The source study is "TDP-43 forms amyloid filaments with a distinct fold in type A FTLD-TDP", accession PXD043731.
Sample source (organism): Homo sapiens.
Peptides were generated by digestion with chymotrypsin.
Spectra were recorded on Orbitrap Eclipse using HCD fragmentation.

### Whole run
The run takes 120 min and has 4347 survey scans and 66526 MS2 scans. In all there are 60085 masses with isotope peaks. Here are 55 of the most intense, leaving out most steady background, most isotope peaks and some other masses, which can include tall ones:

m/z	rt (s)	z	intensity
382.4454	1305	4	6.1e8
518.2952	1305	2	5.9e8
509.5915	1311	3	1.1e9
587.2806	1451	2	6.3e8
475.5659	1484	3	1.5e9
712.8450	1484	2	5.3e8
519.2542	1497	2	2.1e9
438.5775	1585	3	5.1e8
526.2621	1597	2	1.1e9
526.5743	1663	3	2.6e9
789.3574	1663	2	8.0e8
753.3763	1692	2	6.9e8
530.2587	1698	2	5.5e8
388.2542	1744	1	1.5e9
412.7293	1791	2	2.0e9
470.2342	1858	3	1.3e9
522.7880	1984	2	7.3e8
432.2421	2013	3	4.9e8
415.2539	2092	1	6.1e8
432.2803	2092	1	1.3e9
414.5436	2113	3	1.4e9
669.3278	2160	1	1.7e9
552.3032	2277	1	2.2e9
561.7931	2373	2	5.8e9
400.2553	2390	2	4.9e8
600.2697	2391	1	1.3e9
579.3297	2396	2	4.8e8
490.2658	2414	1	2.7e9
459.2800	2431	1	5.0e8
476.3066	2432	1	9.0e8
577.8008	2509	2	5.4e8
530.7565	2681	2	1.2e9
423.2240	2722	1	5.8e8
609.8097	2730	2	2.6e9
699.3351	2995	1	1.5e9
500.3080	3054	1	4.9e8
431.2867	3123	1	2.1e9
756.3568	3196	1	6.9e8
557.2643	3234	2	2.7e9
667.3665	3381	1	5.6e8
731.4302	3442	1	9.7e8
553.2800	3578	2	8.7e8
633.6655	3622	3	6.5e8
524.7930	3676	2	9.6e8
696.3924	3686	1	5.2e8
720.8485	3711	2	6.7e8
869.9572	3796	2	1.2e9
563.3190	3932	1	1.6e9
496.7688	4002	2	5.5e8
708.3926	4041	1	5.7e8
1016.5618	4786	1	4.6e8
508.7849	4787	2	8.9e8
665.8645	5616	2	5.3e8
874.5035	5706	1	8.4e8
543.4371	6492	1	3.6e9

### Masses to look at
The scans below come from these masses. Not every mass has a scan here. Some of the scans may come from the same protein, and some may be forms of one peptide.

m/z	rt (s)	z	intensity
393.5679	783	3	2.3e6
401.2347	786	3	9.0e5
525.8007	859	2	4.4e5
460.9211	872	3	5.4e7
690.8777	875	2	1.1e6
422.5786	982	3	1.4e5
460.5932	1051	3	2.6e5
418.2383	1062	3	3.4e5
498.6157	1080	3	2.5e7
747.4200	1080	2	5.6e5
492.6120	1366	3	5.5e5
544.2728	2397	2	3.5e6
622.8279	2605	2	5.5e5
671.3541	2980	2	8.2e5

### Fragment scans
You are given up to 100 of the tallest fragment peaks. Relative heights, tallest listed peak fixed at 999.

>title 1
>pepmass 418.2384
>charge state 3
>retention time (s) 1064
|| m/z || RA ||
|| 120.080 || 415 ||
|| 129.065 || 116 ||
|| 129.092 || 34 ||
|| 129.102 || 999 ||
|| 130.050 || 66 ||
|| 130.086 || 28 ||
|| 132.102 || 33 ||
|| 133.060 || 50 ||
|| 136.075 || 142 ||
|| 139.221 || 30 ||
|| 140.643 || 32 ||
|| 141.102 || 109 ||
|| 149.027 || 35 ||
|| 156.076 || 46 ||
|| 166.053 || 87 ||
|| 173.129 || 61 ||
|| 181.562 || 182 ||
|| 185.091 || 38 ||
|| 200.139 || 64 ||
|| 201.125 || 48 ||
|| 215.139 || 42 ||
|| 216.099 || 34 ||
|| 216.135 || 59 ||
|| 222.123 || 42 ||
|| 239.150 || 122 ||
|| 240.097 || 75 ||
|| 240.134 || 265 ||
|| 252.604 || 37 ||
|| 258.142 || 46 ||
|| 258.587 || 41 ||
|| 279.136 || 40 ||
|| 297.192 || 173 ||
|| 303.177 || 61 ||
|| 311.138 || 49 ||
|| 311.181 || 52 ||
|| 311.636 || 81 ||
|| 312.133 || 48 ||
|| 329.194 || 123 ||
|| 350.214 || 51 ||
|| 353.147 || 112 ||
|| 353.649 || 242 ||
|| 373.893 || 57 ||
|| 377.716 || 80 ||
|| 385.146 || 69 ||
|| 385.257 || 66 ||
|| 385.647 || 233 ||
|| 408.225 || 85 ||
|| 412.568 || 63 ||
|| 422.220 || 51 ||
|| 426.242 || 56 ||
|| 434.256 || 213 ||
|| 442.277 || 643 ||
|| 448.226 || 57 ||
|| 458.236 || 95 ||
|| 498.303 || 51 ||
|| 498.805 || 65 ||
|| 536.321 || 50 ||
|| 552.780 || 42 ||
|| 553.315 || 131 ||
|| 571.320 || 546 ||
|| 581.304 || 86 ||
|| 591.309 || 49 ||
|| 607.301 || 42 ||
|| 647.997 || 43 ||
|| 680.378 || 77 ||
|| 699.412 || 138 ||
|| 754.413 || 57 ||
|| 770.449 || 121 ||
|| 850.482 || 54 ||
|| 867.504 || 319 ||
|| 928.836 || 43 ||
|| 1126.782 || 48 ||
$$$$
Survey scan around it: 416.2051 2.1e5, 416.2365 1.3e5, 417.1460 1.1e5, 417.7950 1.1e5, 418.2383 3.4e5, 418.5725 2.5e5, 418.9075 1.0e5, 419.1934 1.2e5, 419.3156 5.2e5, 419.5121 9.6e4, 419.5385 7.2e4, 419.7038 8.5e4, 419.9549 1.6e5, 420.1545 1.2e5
Interpretation: [Acetyl]-SQKPAKEGPRL
Assignment confidence: very high
Also possible: none
Protein: Myelin-associated oligodendrocyte basic protein (MOBP, Q13875)
Fragment ions: 442.277 y4; 571.320 y5; 867.504 y8; 434.256 y8^2+; 297.192 KPA internal; 699.412 y6; 553.315 y5-18; 770.449 y7; 240.097 b2-18; 130.050 b1; 385.257 y3; 850.482 y8-17; 311.181 GPR internal; 498.303 y9^2+; 350.214 y6^2+; 185.091 b3-17^2+; 132.102 y1

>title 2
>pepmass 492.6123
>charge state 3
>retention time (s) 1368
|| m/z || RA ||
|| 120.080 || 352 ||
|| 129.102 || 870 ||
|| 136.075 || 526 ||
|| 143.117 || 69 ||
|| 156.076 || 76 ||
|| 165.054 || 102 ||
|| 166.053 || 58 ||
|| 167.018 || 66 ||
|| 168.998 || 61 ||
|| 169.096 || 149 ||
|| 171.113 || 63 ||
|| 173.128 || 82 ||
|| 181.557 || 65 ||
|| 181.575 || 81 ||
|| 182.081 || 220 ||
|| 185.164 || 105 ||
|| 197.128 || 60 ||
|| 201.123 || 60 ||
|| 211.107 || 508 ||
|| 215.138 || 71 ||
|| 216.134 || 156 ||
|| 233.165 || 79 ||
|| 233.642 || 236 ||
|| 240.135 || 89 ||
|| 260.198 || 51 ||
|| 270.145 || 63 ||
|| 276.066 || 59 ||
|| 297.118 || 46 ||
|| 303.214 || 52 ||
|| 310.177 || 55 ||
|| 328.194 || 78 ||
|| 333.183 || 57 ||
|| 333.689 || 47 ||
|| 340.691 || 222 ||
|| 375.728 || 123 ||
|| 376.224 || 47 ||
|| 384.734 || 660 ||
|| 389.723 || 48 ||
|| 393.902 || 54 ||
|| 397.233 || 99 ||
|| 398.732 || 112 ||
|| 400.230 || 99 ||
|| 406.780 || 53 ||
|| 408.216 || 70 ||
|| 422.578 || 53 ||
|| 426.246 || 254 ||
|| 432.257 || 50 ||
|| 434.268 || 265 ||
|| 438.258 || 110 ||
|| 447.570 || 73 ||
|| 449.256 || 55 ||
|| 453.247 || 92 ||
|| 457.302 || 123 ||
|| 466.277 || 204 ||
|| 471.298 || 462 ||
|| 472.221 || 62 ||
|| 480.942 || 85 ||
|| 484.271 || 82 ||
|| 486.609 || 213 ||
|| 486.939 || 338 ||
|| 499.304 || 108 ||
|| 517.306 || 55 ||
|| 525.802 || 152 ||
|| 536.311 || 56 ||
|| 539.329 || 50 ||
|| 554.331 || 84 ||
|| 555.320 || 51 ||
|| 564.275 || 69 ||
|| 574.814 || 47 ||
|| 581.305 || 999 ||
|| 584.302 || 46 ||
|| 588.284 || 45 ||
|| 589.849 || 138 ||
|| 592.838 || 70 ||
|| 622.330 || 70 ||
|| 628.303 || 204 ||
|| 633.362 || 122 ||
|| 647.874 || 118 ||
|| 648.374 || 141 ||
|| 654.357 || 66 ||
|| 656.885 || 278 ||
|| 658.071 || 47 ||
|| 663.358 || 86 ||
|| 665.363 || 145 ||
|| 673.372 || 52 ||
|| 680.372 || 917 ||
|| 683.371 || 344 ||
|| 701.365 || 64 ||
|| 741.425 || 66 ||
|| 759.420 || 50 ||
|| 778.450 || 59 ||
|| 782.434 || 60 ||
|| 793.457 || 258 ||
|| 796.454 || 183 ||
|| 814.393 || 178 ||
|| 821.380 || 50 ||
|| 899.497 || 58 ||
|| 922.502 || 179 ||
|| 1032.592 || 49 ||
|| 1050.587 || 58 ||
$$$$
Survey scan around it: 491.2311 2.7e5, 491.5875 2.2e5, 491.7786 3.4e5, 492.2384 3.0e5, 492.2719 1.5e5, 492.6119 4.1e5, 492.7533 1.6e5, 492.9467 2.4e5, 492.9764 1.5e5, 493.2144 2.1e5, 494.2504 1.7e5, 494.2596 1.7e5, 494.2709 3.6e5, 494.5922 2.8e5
Interpretation: LN[Ammonia-loss]SKKEIVDRKY
Assignment confidence: moderate
Also possible: none
Protein: Myelin-associated oligodendrocyte basic protein (MOBP, Q13875), if the peptide is right
Fragment ions: 581.305 y4; 680.372 y5; 136.075 imm. Y; 211.107 b2; 683.371 b6; 486.939 precursor-17^3+; 793.457 y6; 233.642 y3^2+; 340.691 y5^2+; 182.081 y1; 486.609 precursor-18^3+; 466.277 y3; 796.454 b7; 922.502 y7; 216.134 SK internal; 525.802 y8^2+; 665.363 b6-18; 648.374 b11^2+ 13C; 589.849 y9^2+; 633.362 y10^2+; 647.874 b11^2+; 398.732 b7^2+; 400.230 DRK internal; 397.233 y6^2+; 554.331 b5; 564.275 y4-17; 270.145 a3; 778.450 b7-18; 1050.587 y8; 333.183 b6-18^2+; 449.256 y3-17; 310.177 y2; 422.578 y10^3+; 1032.592 y8-18; 389.723 b7-18^2+

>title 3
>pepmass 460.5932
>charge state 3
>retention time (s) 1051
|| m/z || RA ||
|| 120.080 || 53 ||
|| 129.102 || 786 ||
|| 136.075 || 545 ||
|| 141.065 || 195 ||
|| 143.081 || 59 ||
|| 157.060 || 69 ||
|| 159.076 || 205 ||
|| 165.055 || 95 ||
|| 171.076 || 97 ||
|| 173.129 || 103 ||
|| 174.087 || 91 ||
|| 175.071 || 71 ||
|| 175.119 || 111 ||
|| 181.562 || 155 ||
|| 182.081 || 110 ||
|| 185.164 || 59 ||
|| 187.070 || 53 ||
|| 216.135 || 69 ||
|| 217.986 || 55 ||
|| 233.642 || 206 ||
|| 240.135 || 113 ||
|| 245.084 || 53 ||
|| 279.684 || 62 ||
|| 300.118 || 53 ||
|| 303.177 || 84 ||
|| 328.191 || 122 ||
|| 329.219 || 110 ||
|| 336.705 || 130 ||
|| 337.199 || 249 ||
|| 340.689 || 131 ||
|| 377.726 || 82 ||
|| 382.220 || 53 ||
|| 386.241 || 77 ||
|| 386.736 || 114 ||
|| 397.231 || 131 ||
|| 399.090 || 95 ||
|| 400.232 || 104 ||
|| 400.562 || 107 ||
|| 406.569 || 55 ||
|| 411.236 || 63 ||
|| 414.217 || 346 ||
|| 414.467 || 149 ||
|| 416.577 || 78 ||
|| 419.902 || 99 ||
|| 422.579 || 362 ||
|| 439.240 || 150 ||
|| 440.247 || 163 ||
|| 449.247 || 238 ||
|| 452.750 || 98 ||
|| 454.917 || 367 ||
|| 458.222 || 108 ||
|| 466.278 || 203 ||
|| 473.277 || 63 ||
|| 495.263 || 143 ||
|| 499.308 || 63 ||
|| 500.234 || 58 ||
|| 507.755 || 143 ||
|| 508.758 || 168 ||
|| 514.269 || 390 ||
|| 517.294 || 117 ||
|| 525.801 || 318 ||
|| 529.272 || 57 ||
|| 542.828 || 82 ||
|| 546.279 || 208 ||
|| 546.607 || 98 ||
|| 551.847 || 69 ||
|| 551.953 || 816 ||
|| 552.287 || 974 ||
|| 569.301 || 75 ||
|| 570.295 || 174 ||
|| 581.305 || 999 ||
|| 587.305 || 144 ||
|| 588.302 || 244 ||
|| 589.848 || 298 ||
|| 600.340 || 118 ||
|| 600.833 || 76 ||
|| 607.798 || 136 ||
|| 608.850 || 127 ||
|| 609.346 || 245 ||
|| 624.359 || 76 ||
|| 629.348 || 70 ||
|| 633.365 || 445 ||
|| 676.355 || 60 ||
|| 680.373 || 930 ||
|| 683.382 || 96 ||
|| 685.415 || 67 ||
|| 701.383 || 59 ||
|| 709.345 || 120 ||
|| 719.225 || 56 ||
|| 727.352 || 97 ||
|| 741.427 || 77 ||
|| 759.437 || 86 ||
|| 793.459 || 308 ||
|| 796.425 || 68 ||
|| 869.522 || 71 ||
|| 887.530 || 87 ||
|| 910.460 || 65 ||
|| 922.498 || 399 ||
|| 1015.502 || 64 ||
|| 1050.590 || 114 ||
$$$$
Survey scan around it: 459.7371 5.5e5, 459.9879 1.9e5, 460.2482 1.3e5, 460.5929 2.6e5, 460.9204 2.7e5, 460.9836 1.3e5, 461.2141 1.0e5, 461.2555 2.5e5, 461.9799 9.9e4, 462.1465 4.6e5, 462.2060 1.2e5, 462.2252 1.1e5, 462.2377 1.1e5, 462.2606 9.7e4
Interpretation: NSKKEIVDRKY
Assignment confidence: very high
Also possible: none
Protein: Myelin-associated oligodendrocyte basic protein (MOBP, Q13875)
Fragment ions: 581.305 y4; 680.373 y5; 136.075 imm. Y; 633.365 y10^2+; 922.498 y7; 454.917 precursor-17^3+; 422.579 y10^3+; 525.801 y8^2+; 793.459 y6; 589.848 y9^2+; 449.247 y3-17; 233.642 y3^2+; 466.278 y3; 570.295 b5-17; 340.689 y5^2+; 397.231 y6^2+; 517.294 y8-17^2+; 1050.590 y8; 182.081 y1; 400.232 b7^2+; 452.750 y7-18^2+; 174.087 a2; 386.241 KKE internal; 624.359 y10-18^2+; 569.301 b5-18

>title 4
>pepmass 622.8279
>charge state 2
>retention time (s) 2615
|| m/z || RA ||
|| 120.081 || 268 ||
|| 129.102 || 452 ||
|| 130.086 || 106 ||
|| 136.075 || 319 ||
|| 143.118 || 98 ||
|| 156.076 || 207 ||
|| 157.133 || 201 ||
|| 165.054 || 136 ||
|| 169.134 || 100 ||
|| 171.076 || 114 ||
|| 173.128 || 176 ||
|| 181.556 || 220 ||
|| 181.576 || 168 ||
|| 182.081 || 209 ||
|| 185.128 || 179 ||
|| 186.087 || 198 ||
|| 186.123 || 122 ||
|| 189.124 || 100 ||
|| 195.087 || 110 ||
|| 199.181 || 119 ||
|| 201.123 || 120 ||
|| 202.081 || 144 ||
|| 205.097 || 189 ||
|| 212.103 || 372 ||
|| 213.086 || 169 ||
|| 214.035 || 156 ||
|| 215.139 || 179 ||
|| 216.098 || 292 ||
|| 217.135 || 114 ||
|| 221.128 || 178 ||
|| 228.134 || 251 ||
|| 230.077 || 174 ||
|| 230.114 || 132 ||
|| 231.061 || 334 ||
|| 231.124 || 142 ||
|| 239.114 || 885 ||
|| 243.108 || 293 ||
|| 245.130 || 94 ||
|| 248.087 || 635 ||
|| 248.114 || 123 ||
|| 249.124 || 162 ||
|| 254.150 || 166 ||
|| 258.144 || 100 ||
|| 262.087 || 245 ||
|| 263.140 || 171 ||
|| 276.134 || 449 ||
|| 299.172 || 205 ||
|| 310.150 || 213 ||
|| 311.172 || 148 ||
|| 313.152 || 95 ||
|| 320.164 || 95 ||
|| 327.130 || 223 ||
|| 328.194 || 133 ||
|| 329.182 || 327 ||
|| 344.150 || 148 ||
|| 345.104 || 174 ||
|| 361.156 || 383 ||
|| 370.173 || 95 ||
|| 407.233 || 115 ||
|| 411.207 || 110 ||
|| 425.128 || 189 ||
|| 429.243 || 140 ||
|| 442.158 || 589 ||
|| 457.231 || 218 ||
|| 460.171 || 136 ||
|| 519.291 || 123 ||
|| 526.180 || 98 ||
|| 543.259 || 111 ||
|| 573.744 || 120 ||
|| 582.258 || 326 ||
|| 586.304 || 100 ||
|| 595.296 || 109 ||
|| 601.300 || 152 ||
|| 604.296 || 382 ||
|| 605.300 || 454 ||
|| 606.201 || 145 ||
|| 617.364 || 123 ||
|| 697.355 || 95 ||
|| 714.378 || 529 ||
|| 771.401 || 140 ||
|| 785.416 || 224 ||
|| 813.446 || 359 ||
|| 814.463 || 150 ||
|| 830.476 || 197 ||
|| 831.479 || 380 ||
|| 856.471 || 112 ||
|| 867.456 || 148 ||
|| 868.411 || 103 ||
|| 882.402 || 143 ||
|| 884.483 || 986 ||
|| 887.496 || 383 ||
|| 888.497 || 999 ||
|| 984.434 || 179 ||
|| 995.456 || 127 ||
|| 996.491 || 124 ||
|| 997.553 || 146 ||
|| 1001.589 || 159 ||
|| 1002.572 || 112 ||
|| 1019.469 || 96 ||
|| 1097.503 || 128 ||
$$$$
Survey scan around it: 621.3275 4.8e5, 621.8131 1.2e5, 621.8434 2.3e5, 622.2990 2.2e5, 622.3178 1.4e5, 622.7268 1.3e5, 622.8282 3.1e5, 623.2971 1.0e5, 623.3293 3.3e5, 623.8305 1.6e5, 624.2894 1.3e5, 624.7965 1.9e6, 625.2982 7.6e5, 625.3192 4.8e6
Interpretation: NSGKVDIVAIND
Assignment confidence: very high
Also possible: none
Protein: Glyceraldehyde-3-phosphate dehydrogenase (GAPDH, P04406)
Fragment ions: 884.483 b9; 248.087 y2; 714.378 b7; 813.446 b8; 231.061 y2-17; 230.077 y2-18; 601.300 b6; 344.150 y3-17; 867.456 b9-17; 997.553 b10; 202.081 b2; 407.233 b8^2+; 697.355 b7-17; 370.173 b4-17

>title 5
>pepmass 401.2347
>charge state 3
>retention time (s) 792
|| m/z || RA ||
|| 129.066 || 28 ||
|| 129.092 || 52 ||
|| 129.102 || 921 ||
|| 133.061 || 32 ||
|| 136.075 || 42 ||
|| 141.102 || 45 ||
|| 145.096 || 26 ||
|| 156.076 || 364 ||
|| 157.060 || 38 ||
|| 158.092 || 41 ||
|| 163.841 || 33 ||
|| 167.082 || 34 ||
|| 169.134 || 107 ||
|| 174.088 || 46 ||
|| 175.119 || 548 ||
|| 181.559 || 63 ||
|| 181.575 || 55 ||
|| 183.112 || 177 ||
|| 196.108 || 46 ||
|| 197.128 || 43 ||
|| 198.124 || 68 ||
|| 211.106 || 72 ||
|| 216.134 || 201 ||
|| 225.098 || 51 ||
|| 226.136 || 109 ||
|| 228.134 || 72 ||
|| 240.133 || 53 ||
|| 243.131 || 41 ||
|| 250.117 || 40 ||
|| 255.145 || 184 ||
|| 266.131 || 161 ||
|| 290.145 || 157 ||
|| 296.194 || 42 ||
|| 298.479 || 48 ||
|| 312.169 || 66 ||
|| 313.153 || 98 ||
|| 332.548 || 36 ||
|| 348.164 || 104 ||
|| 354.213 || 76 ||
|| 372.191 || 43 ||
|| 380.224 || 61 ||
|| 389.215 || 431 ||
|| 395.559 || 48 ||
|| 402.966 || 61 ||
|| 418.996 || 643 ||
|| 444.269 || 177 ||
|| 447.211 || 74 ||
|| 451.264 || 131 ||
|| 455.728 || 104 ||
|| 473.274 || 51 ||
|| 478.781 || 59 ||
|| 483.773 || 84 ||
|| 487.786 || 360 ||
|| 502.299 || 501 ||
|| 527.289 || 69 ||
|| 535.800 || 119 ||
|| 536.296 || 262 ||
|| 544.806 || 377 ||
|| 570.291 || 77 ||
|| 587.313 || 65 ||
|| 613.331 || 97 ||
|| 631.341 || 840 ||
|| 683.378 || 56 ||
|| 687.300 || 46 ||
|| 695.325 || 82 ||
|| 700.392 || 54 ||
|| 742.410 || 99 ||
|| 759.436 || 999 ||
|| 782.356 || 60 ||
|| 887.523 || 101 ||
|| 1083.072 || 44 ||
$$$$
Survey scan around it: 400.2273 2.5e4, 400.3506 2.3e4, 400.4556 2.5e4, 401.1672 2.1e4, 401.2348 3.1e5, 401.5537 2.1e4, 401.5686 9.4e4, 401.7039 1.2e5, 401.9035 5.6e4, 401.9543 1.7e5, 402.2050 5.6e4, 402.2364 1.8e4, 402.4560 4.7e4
Interpretation: LNSKKEIVDR
Assignment confidence: very high
Also possible: none
Protein: Myelin-associated oligodendrocyte basic protein (MOBP, Q13875)
Fragment ions: 759.436 y6; 631.341 y5; 175.119 y1; 502.299 y4; 389.215 y3; 544.806 y9^2+; 487.786 y8^2+; 536.296 y9-17^2+; 216.134 SK internal; 444.269 y7^2+; 290.145 y2; 535.800 y9-18^2+; 887.523 y7; 742.410 y6-17; 613.331 y5-18; 211.106 b2-17; 228.134 b2; 198.124 SK-18 internal; 380.224 y6^2+; 478.781 y8-18^2+; 683.378 b6-17; 700.392 b6; 473.274 SKKE internal; 395.559 precursor-17^3+; 372.191 y3-17; 158.092 y1-17; 243.131 EI internal

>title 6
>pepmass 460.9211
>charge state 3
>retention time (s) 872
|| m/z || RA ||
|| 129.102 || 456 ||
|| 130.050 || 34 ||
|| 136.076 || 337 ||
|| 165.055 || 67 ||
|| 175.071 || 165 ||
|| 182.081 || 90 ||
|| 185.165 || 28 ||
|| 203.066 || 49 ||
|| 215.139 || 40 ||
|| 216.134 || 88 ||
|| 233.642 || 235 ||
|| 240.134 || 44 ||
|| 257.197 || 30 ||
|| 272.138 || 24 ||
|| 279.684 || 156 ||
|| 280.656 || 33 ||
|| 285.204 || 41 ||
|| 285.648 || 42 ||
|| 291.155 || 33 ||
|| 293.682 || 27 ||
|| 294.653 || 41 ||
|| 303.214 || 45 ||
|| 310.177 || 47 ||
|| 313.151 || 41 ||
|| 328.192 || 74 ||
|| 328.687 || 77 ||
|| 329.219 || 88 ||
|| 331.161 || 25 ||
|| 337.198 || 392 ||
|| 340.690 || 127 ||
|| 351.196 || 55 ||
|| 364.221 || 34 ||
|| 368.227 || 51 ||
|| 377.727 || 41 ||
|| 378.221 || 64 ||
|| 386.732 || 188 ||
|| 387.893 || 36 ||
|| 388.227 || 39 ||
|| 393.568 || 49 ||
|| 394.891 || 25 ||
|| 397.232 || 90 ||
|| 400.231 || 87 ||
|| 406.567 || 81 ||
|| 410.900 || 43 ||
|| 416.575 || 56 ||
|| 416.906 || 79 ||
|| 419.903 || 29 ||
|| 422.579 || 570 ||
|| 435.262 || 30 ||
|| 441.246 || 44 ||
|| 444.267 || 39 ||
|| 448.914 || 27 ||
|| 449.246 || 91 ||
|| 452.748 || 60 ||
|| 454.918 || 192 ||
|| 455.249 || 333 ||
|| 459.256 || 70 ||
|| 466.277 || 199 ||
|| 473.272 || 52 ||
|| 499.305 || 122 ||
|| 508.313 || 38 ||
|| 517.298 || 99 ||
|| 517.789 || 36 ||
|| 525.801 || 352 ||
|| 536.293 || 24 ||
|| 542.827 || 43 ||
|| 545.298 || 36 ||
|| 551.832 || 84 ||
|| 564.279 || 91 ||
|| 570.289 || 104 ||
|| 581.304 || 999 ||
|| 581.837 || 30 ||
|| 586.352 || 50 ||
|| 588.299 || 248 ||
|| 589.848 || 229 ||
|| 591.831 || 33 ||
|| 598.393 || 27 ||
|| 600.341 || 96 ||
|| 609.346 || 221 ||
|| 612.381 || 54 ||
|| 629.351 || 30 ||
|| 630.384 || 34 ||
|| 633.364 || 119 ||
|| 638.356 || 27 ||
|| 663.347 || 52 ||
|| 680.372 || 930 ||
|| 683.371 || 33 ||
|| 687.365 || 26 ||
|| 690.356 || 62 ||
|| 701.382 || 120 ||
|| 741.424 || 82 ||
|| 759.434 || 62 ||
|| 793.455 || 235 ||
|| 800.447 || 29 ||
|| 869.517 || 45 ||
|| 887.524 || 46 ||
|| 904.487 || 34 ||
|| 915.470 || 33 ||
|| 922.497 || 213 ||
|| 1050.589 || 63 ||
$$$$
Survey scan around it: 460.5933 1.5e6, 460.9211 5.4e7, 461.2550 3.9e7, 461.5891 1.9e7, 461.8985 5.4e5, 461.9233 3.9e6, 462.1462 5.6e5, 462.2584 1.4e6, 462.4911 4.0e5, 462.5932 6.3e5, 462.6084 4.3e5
Against scan 3, the neutral mass is about 0.98 Da heavier. The peaks in common include that scan's y6, y6^2+, y7, y8, y8^2+, y9^2+, y10^2+ and y10^3+.
Interpretation: N[Deamidated]SKKEIVDRKY
Assignment confidence: very high
Also possible: none
Protein: Myelin-associated oligodendrocyte basic protein (MOBP, Q13875)
Fragment ions: 581.304 y4; 680.372 y5; 422.579 y10^3+; 525.801 y8^2+; 136.076 imm. Y; 455.249 precursor-17^3+; 588.299 b5; 233.642 y3^2+; 793.455 y6; 589.848 y9^2+; 922.497 y7; 466.277 y3; 454.918 precursor-18^3+; 175.071 a2; 340.690 y5^2+; 701.382 b6; 633.364 y10^2+; 570.289 b5-18; 600.341 b10^2+; 564.279 y4-17; 449.246 y3-17; 397.232 y6^2+; 182.081 y1; 216.134 SK internal; 400.231 DRK internal; 459.256 b4; 1050.589 y8; 452.748 y7-18^2+; 351.196 b6^2+; 473.272 SKKE internal; 663.347 y5-17; 203.066 b2; 393.568 y9^3+; 310.177 y2; 441.246 b4-18; 285.648 b5-18^2+; 294.653 b5^2+; 285.204 RK internal; 313.151 b3-18; 388.227 y6-18^2+; 904.487 y7-18; 915.470 b8; 591.831 b10-17^2+; 683.371 b6-18; 291.155 y4^2+; 257.197 KK internal; 800.447 b7; 331.161 b3; 536.293 b9^2+

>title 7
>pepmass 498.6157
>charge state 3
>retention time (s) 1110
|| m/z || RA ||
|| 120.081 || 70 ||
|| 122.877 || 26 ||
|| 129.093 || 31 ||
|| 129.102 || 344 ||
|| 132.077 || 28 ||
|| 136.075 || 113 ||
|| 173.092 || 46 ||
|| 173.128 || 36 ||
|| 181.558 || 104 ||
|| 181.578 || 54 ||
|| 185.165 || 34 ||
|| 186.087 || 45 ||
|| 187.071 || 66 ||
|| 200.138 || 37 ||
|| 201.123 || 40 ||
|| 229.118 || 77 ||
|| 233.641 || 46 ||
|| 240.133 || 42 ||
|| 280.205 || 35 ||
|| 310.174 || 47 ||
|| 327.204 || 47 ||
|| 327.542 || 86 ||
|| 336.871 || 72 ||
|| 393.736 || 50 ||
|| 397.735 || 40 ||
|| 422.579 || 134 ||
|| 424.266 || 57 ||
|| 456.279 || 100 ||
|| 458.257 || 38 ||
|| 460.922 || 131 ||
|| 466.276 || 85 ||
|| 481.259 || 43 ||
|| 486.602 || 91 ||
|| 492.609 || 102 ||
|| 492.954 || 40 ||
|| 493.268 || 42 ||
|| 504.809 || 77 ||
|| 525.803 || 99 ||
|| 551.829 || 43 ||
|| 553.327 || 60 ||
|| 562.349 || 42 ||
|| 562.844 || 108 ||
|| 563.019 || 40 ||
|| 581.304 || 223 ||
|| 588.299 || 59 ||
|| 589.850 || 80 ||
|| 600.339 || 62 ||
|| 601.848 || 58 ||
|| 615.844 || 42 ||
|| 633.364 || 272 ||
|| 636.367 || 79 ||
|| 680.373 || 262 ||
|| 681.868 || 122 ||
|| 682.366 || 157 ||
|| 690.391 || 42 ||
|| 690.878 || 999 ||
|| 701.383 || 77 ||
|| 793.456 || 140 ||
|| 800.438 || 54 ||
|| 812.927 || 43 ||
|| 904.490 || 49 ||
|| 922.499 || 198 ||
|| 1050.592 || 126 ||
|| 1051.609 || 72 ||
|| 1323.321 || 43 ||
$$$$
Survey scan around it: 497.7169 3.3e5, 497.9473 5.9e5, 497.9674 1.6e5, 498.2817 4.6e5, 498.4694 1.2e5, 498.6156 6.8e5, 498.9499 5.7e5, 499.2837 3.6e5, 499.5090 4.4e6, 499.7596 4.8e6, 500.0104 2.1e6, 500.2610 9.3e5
Against scan 6, this peptide measures about 113.08 Da heavier. Recurring here: that scan's y5, y6, y7, y8, y8^2+, y9^2+, y10^2+ and y10^3+. Moved by the same mass: that scan's b5 to 701.383 (b6 here).
Interpretation: LN[Deamidated]SKKEIVDRKY
Assignment confidence: very high
Also possible: none
Protein: Myelin-associated oligodendrocyte basic protein (MOBP, Q13875)
Fragment ions: 690.878 y11^2+; 633.364 y10^2+; 680.373 y5; 581.304 y4; 922.499 y7; 682.366 y11-17^2+; 793.456 y6; 422.579 y10^3+; 460.922 y11^3+; 1050.592 y8; 681.868 y11-18^2+; 136.075 imm. Y; 492.609 precursor-18^3+; 525.803 y8^2+; 466.276 y3; 589.850 y9^2+; 701.383 b6; 229.118 b2; 904.490 y7-18; 310.174 y2; 233.641 y3^2+; 201.123 a2

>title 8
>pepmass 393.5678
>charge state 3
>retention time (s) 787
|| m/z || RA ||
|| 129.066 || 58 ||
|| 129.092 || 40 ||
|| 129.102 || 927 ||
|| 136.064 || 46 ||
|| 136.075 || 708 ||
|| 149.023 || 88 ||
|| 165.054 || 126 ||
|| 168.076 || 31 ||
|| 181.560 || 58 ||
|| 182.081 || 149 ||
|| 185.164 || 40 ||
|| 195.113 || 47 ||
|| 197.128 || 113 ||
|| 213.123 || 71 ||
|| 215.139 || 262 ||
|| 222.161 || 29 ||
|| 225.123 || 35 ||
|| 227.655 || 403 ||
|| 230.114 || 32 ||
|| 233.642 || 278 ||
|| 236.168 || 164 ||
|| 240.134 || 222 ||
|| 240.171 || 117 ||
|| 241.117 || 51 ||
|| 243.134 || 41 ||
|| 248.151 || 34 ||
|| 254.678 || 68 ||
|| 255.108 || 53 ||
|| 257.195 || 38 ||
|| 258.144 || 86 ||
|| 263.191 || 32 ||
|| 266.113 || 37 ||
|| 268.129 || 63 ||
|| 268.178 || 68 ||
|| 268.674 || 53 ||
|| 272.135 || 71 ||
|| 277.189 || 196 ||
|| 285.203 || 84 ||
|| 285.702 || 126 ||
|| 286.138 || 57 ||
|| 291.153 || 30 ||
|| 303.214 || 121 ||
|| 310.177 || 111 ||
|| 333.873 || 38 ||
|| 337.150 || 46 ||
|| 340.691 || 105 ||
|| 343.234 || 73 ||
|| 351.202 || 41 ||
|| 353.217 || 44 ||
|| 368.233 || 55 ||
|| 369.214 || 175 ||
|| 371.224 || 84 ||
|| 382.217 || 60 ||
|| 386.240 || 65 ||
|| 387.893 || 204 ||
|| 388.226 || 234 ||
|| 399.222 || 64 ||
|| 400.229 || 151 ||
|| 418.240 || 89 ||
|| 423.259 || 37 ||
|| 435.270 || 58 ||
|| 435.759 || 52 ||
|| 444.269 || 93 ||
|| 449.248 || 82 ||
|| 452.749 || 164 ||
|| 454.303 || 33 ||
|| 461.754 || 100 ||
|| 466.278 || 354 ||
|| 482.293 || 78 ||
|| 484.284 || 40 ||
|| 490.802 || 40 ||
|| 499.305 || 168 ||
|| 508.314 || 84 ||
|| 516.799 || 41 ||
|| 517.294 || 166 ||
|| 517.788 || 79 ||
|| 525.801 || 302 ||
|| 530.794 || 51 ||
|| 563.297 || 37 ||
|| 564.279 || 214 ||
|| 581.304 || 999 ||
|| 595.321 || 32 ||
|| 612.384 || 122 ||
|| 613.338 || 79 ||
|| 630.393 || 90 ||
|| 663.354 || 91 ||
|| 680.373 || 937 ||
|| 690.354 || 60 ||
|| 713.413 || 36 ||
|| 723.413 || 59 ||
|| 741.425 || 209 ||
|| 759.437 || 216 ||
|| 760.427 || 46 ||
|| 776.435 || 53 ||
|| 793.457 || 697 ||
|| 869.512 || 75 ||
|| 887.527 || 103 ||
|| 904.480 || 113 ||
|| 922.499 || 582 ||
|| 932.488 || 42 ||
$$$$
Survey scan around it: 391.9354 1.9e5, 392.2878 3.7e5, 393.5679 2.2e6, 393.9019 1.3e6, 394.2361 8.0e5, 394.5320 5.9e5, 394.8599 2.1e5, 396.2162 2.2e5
Compared with scan 3, this peptide measures about 201.08 Da lighter. Shared peaks include that scan's y3, y3^2+, y4, y5, y5^2+, y6, y7 and y8^2+.
Interpretation: KKEIVDRKY
Assignment confidence: very high
Also possible: none
Protein: Myelin-associated oligodendrocyte basic protein (MOBP, Q13875)
Fragment ions: 581.304 y4; 680.373 y5; 129.102 b2^2+; 136.075 imm. Y; 793.457 y6; 922.499 y7; 466.278 y3; 525.801 y8^2+; 233.642 y3^2+; 215.139 EI-28 internal; 388.226 y6-18^2+; 240.134 KE-18 internal; 564.279 y4-17; 387.893 precursor-17^3+; 369.214 b3-17; 499.305 b8^2+; 517.294 y8-17^2+; 452.749 y7-18^2+; 400.229 DRK internal; 182.081 y1; 240.171 b2-17; 904.480 y7-18; 310.177 y2; 340.691 y5^2+; 461.754 y7^2+; 663.354 y5-17; 258.144 KE internal; 285.203 RK internal; 449.248 y3-17; 482.293 b4-17; 869.512 b7; 272.135 DR internal; 386.240 b3; 435.270 b7^2+; 368.233 b3-18; 776.435 y6-17; 243.134 EI internal; 516.799 y8-18^2+; 490.802 b8-17^2+; 484.284 IVDR internal; 257.195 b2; 563.297 y4-18; 713.413 b6; 225.123 EI-18 internal; 291.153 y4^2+

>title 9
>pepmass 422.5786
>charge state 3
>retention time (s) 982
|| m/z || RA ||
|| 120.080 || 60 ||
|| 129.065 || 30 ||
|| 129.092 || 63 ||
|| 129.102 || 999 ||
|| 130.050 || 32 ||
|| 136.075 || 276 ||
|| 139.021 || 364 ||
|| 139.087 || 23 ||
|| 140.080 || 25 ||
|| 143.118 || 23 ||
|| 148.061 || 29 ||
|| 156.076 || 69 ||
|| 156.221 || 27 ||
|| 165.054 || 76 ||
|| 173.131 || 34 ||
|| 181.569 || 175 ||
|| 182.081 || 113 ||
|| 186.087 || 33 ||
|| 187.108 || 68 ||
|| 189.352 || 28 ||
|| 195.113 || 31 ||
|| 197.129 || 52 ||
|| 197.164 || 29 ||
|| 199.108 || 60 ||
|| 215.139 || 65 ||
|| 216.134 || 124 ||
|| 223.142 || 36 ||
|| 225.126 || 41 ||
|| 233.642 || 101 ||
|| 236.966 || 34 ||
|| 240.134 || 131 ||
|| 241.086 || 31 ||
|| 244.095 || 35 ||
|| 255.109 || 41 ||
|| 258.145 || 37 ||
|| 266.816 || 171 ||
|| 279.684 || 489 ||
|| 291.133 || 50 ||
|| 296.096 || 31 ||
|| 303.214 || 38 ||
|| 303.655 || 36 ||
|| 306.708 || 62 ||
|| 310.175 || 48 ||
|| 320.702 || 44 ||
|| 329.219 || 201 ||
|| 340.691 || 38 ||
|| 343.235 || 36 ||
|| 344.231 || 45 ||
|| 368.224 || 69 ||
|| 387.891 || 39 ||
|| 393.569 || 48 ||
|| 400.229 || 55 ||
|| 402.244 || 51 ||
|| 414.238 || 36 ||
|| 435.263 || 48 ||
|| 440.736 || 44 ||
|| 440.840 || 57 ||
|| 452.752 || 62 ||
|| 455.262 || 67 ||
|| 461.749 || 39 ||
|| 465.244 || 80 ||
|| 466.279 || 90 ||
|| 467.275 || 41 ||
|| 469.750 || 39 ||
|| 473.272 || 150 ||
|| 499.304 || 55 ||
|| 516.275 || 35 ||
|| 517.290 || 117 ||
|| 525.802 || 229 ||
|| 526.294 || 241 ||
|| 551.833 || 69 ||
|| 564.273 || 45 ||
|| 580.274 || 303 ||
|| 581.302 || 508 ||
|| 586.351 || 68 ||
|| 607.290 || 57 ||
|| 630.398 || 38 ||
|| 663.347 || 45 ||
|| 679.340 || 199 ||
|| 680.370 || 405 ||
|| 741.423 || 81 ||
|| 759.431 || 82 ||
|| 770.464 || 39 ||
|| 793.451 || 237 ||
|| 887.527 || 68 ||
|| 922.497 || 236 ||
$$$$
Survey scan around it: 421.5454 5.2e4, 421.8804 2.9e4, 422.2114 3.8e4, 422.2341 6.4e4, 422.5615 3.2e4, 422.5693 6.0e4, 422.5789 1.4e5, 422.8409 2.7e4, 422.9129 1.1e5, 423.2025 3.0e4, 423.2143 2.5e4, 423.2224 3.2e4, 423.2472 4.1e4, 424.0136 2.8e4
Against scan 8, the neutral mass is about 87.03 Da heavier. Recurring here: that scan's y3^2+, y4, y5, y5^2+, y6, y7, y7^2+ and y8^2+. Moved by the same mass: that scan's b2 to 344.231 (b3 here), b3 to 473.272 (b4 here).
Interpretation: SKKEIVDRKY
Assignment confidence: very high
Also possible: none
Protein: Myelin-associated oligodendrocyte basic protein (MOBP, Q13875)
Fragment ions: 581.302 y4; 680.370 y5; 136.075 imm. Y; 793.451 y6; 922.497 y7; 525.802 y8^2+; 473.272 b4; 216.134 b2; 517.290 y8-17^2+; 182.081 y1; 233.642 y3^2+; 466.279 y3; 586.351 b5; 455.262 b4-18; 452.752 y7-18^2+; 199.108 b2-17; 400.229 DRK internal; 310.175 y2; 393.569 y9^3+; 344.231 b3; 564.273 y4-17; 663.347 y5-17; 225.126 y3-17^2+; 461.749 y7^2+; 340.691 y5^2+

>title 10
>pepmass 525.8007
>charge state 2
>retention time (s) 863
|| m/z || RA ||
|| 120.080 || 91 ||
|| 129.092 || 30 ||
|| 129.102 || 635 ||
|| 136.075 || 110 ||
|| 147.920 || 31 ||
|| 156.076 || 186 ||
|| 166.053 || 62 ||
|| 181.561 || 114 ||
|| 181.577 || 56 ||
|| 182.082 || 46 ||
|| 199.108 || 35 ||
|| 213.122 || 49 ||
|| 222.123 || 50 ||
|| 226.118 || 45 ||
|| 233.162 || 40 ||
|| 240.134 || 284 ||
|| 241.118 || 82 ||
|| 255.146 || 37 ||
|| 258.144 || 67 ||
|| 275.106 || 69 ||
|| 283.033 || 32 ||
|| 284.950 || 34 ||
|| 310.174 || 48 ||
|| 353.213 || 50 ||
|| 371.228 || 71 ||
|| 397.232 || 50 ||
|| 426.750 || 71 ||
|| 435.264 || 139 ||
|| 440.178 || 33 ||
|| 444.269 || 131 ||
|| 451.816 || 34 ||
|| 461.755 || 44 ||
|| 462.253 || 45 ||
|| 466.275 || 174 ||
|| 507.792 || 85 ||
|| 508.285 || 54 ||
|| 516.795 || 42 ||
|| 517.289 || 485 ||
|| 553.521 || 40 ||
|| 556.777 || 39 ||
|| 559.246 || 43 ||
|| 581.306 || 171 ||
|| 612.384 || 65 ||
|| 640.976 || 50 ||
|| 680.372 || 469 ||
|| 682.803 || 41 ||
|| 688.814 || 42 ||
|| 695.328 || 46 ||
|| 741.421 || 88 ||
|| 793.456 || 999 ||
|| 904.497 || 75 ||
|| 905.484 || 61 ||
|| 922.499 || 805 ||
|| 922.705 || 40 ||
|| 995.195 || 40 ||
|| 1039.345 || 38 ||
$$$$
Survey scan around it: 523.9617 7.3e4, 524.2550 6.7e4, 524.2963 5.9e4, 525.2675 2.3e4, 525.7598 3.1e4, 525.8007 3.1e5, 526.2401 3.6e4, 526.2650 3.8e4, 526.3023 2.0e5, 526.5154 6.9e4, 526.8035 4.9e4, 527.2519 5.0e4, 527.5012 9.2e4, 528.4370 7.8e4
Against scan 8, this peptide measures about 128.09 Da lighter. The peaks in common include scan 8's y1, y2, y3, y4, y5, y6, y7 and y7^2+. Moved by the same mass, divided by the ion's charge: scan 8's b3 to 258.144 (b2 here), b7 to 741.421 (b6 here), b8^2+ to 435.264 (b7^2+ here).
Interpretation: KEIVDRKY
Assignment confidence: very high
Also possible: none
Protein: Myelin-associated oligodendrocyte basic protein (MOBP, Q13875)
Fragment ions: 793.456 y6; 922.499 y7; 517.289 precursor-17^2+; 680.372 y5; 240.134 b2-18; 466.275 y3; 581.306 y4; 435.264 b7^2+; 136.075 imm. Y; 741.421 b6; 241.118 b2-17; 904.497 y7-18; 371.228 b3; 426.750 b7-17^2+; 258.144 b2; 905.484 y7-17; 397.232 y6^2+; 353.213 b3-18; 310.174 y2; 182.082 y1; 462.253 y7^2+ 13C; 461.755 y7^2+; 516.795 precursor-18^2+

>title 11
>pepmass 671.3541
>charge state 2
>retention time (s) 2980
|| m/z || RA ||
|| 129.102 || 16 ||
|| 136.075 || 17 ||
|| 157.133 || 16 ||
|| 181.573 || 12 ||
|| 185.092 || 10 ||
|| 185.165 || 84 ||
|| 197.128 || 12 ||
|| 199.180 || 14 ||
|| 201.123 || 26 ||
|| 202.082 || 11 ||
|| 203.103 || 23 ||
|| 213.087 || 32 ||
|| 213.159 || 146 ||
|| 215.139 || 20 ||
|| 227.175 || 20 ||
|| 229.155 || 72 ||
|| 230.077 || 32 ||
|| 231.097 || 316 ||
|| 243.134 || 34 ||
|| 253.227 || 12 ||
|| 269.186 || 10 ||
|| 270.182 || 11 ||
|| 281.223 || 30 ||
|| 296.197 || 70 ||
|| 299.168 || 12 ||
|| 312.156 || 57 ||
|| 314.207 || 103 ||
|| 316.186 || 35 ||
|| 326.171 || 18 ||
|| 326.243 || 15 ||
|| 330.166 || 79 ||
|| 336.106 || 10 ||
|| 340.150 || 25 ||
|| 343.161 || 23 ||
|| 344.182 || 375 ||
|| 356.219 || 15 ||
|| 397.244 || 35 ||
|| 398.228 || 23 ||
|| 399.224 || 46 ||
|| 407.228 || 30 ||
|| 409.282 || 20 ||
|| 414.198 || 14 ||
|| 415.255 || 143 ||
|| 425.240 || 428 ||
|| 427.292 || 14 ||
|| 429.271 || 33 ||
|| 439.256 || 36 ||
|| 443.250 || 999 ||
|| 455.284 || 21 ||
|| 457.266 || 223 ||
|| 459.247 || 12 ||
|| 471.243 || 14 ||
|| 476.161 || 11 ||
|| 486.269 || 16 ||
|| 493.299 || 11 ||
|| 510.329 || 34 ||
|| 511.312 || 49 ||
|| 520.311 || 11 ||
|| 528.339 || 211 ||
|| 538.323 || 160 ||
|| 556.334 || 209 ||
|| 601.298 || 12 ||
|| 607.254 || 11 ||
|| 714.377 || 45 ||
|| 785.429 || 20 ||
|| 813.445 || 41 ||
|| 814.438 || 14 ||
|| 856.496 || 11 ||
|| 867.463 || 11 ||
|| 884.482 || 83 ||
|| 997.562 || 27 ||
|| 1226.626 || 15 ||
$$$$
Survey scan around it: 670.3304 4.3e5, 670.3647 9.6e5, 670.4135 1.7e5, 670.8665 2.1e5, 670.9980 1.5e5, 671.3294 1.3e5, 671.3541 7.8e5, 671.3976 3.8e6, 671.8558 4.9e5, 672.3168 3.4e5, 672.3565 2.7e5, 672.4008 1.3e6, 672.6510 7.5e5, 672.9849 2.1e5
Against scan 4, the neutral mass is about 97.05 Da heavier. Recurring here: scan 4's b2, b6, b7, b8, b8^2+, b9 and b10.
Interpretation: NSGKVDIVAINDP
Assignment confidence: high
Also possible: none
Protein: Glyceraldehyde-3-phosphate dehydrogenase (GAPDH, P04406)
Fragment ions: 231.097 y2; 884.482 b9; 714.377 b7; 813.445 b8; 213.087 y2-18; 407.228 b8^2+; 997.562 b10; 486.269 b5; 1226.626 b12; 601.298 b6; 867.463 b9-17; 202.082 b2

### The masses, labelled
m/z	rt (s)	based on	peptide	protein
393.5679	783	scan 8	KKEIVDRKY	MOBP
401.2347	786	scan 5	LNSKKEIVDR	MOBP
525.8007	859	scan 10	KEIVDRKY	MOBP
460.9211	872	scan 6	N[Deamidated]SKKEIVDRKY	MOBP
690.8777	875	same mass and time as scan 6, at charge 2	N[Deamidated]SKKEIVDRKY	MOBP
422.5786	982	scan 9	SKKEIVDRKY	MOBP
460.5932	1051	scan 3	NSKKEIVDRKY	MOBP
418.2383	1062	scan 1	[Acetyl]-SQKPAKEGPRL	MOBP
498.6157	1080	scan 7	LN[Deamidated]SKKEIVDRKY	MOBP
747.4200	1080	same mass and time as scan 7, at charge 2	LN[Deamidated]SKKEIVDRKY	MOBP
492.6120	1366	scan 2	LN[Ammonia-loss]SKKEIVDRKY (uncertain)	MOBP, if the peptide is right
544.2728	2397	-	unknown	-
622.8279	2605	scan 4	NSGKVDIVAIND	GAPDH
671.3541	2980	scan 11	NSGKVDIVAINDP	GAPDH

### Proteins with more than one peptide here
- Scans 1, 3, 5, 6, 7, 8, 9 and 10: 7 peptides of Myelin-associated oligodendrocyte basic protein (MOBP, Q13875). These scans cover residues 2-12 and 33-44 of its 183 residues. Scan 2 may belong here too.
- Scans 4 and 11: 2 peptides of Glyceraldehyde-3-phosphate dehydrogenase (GAPDH, P04406). These scans cover residues 24-36 of its 335 residues.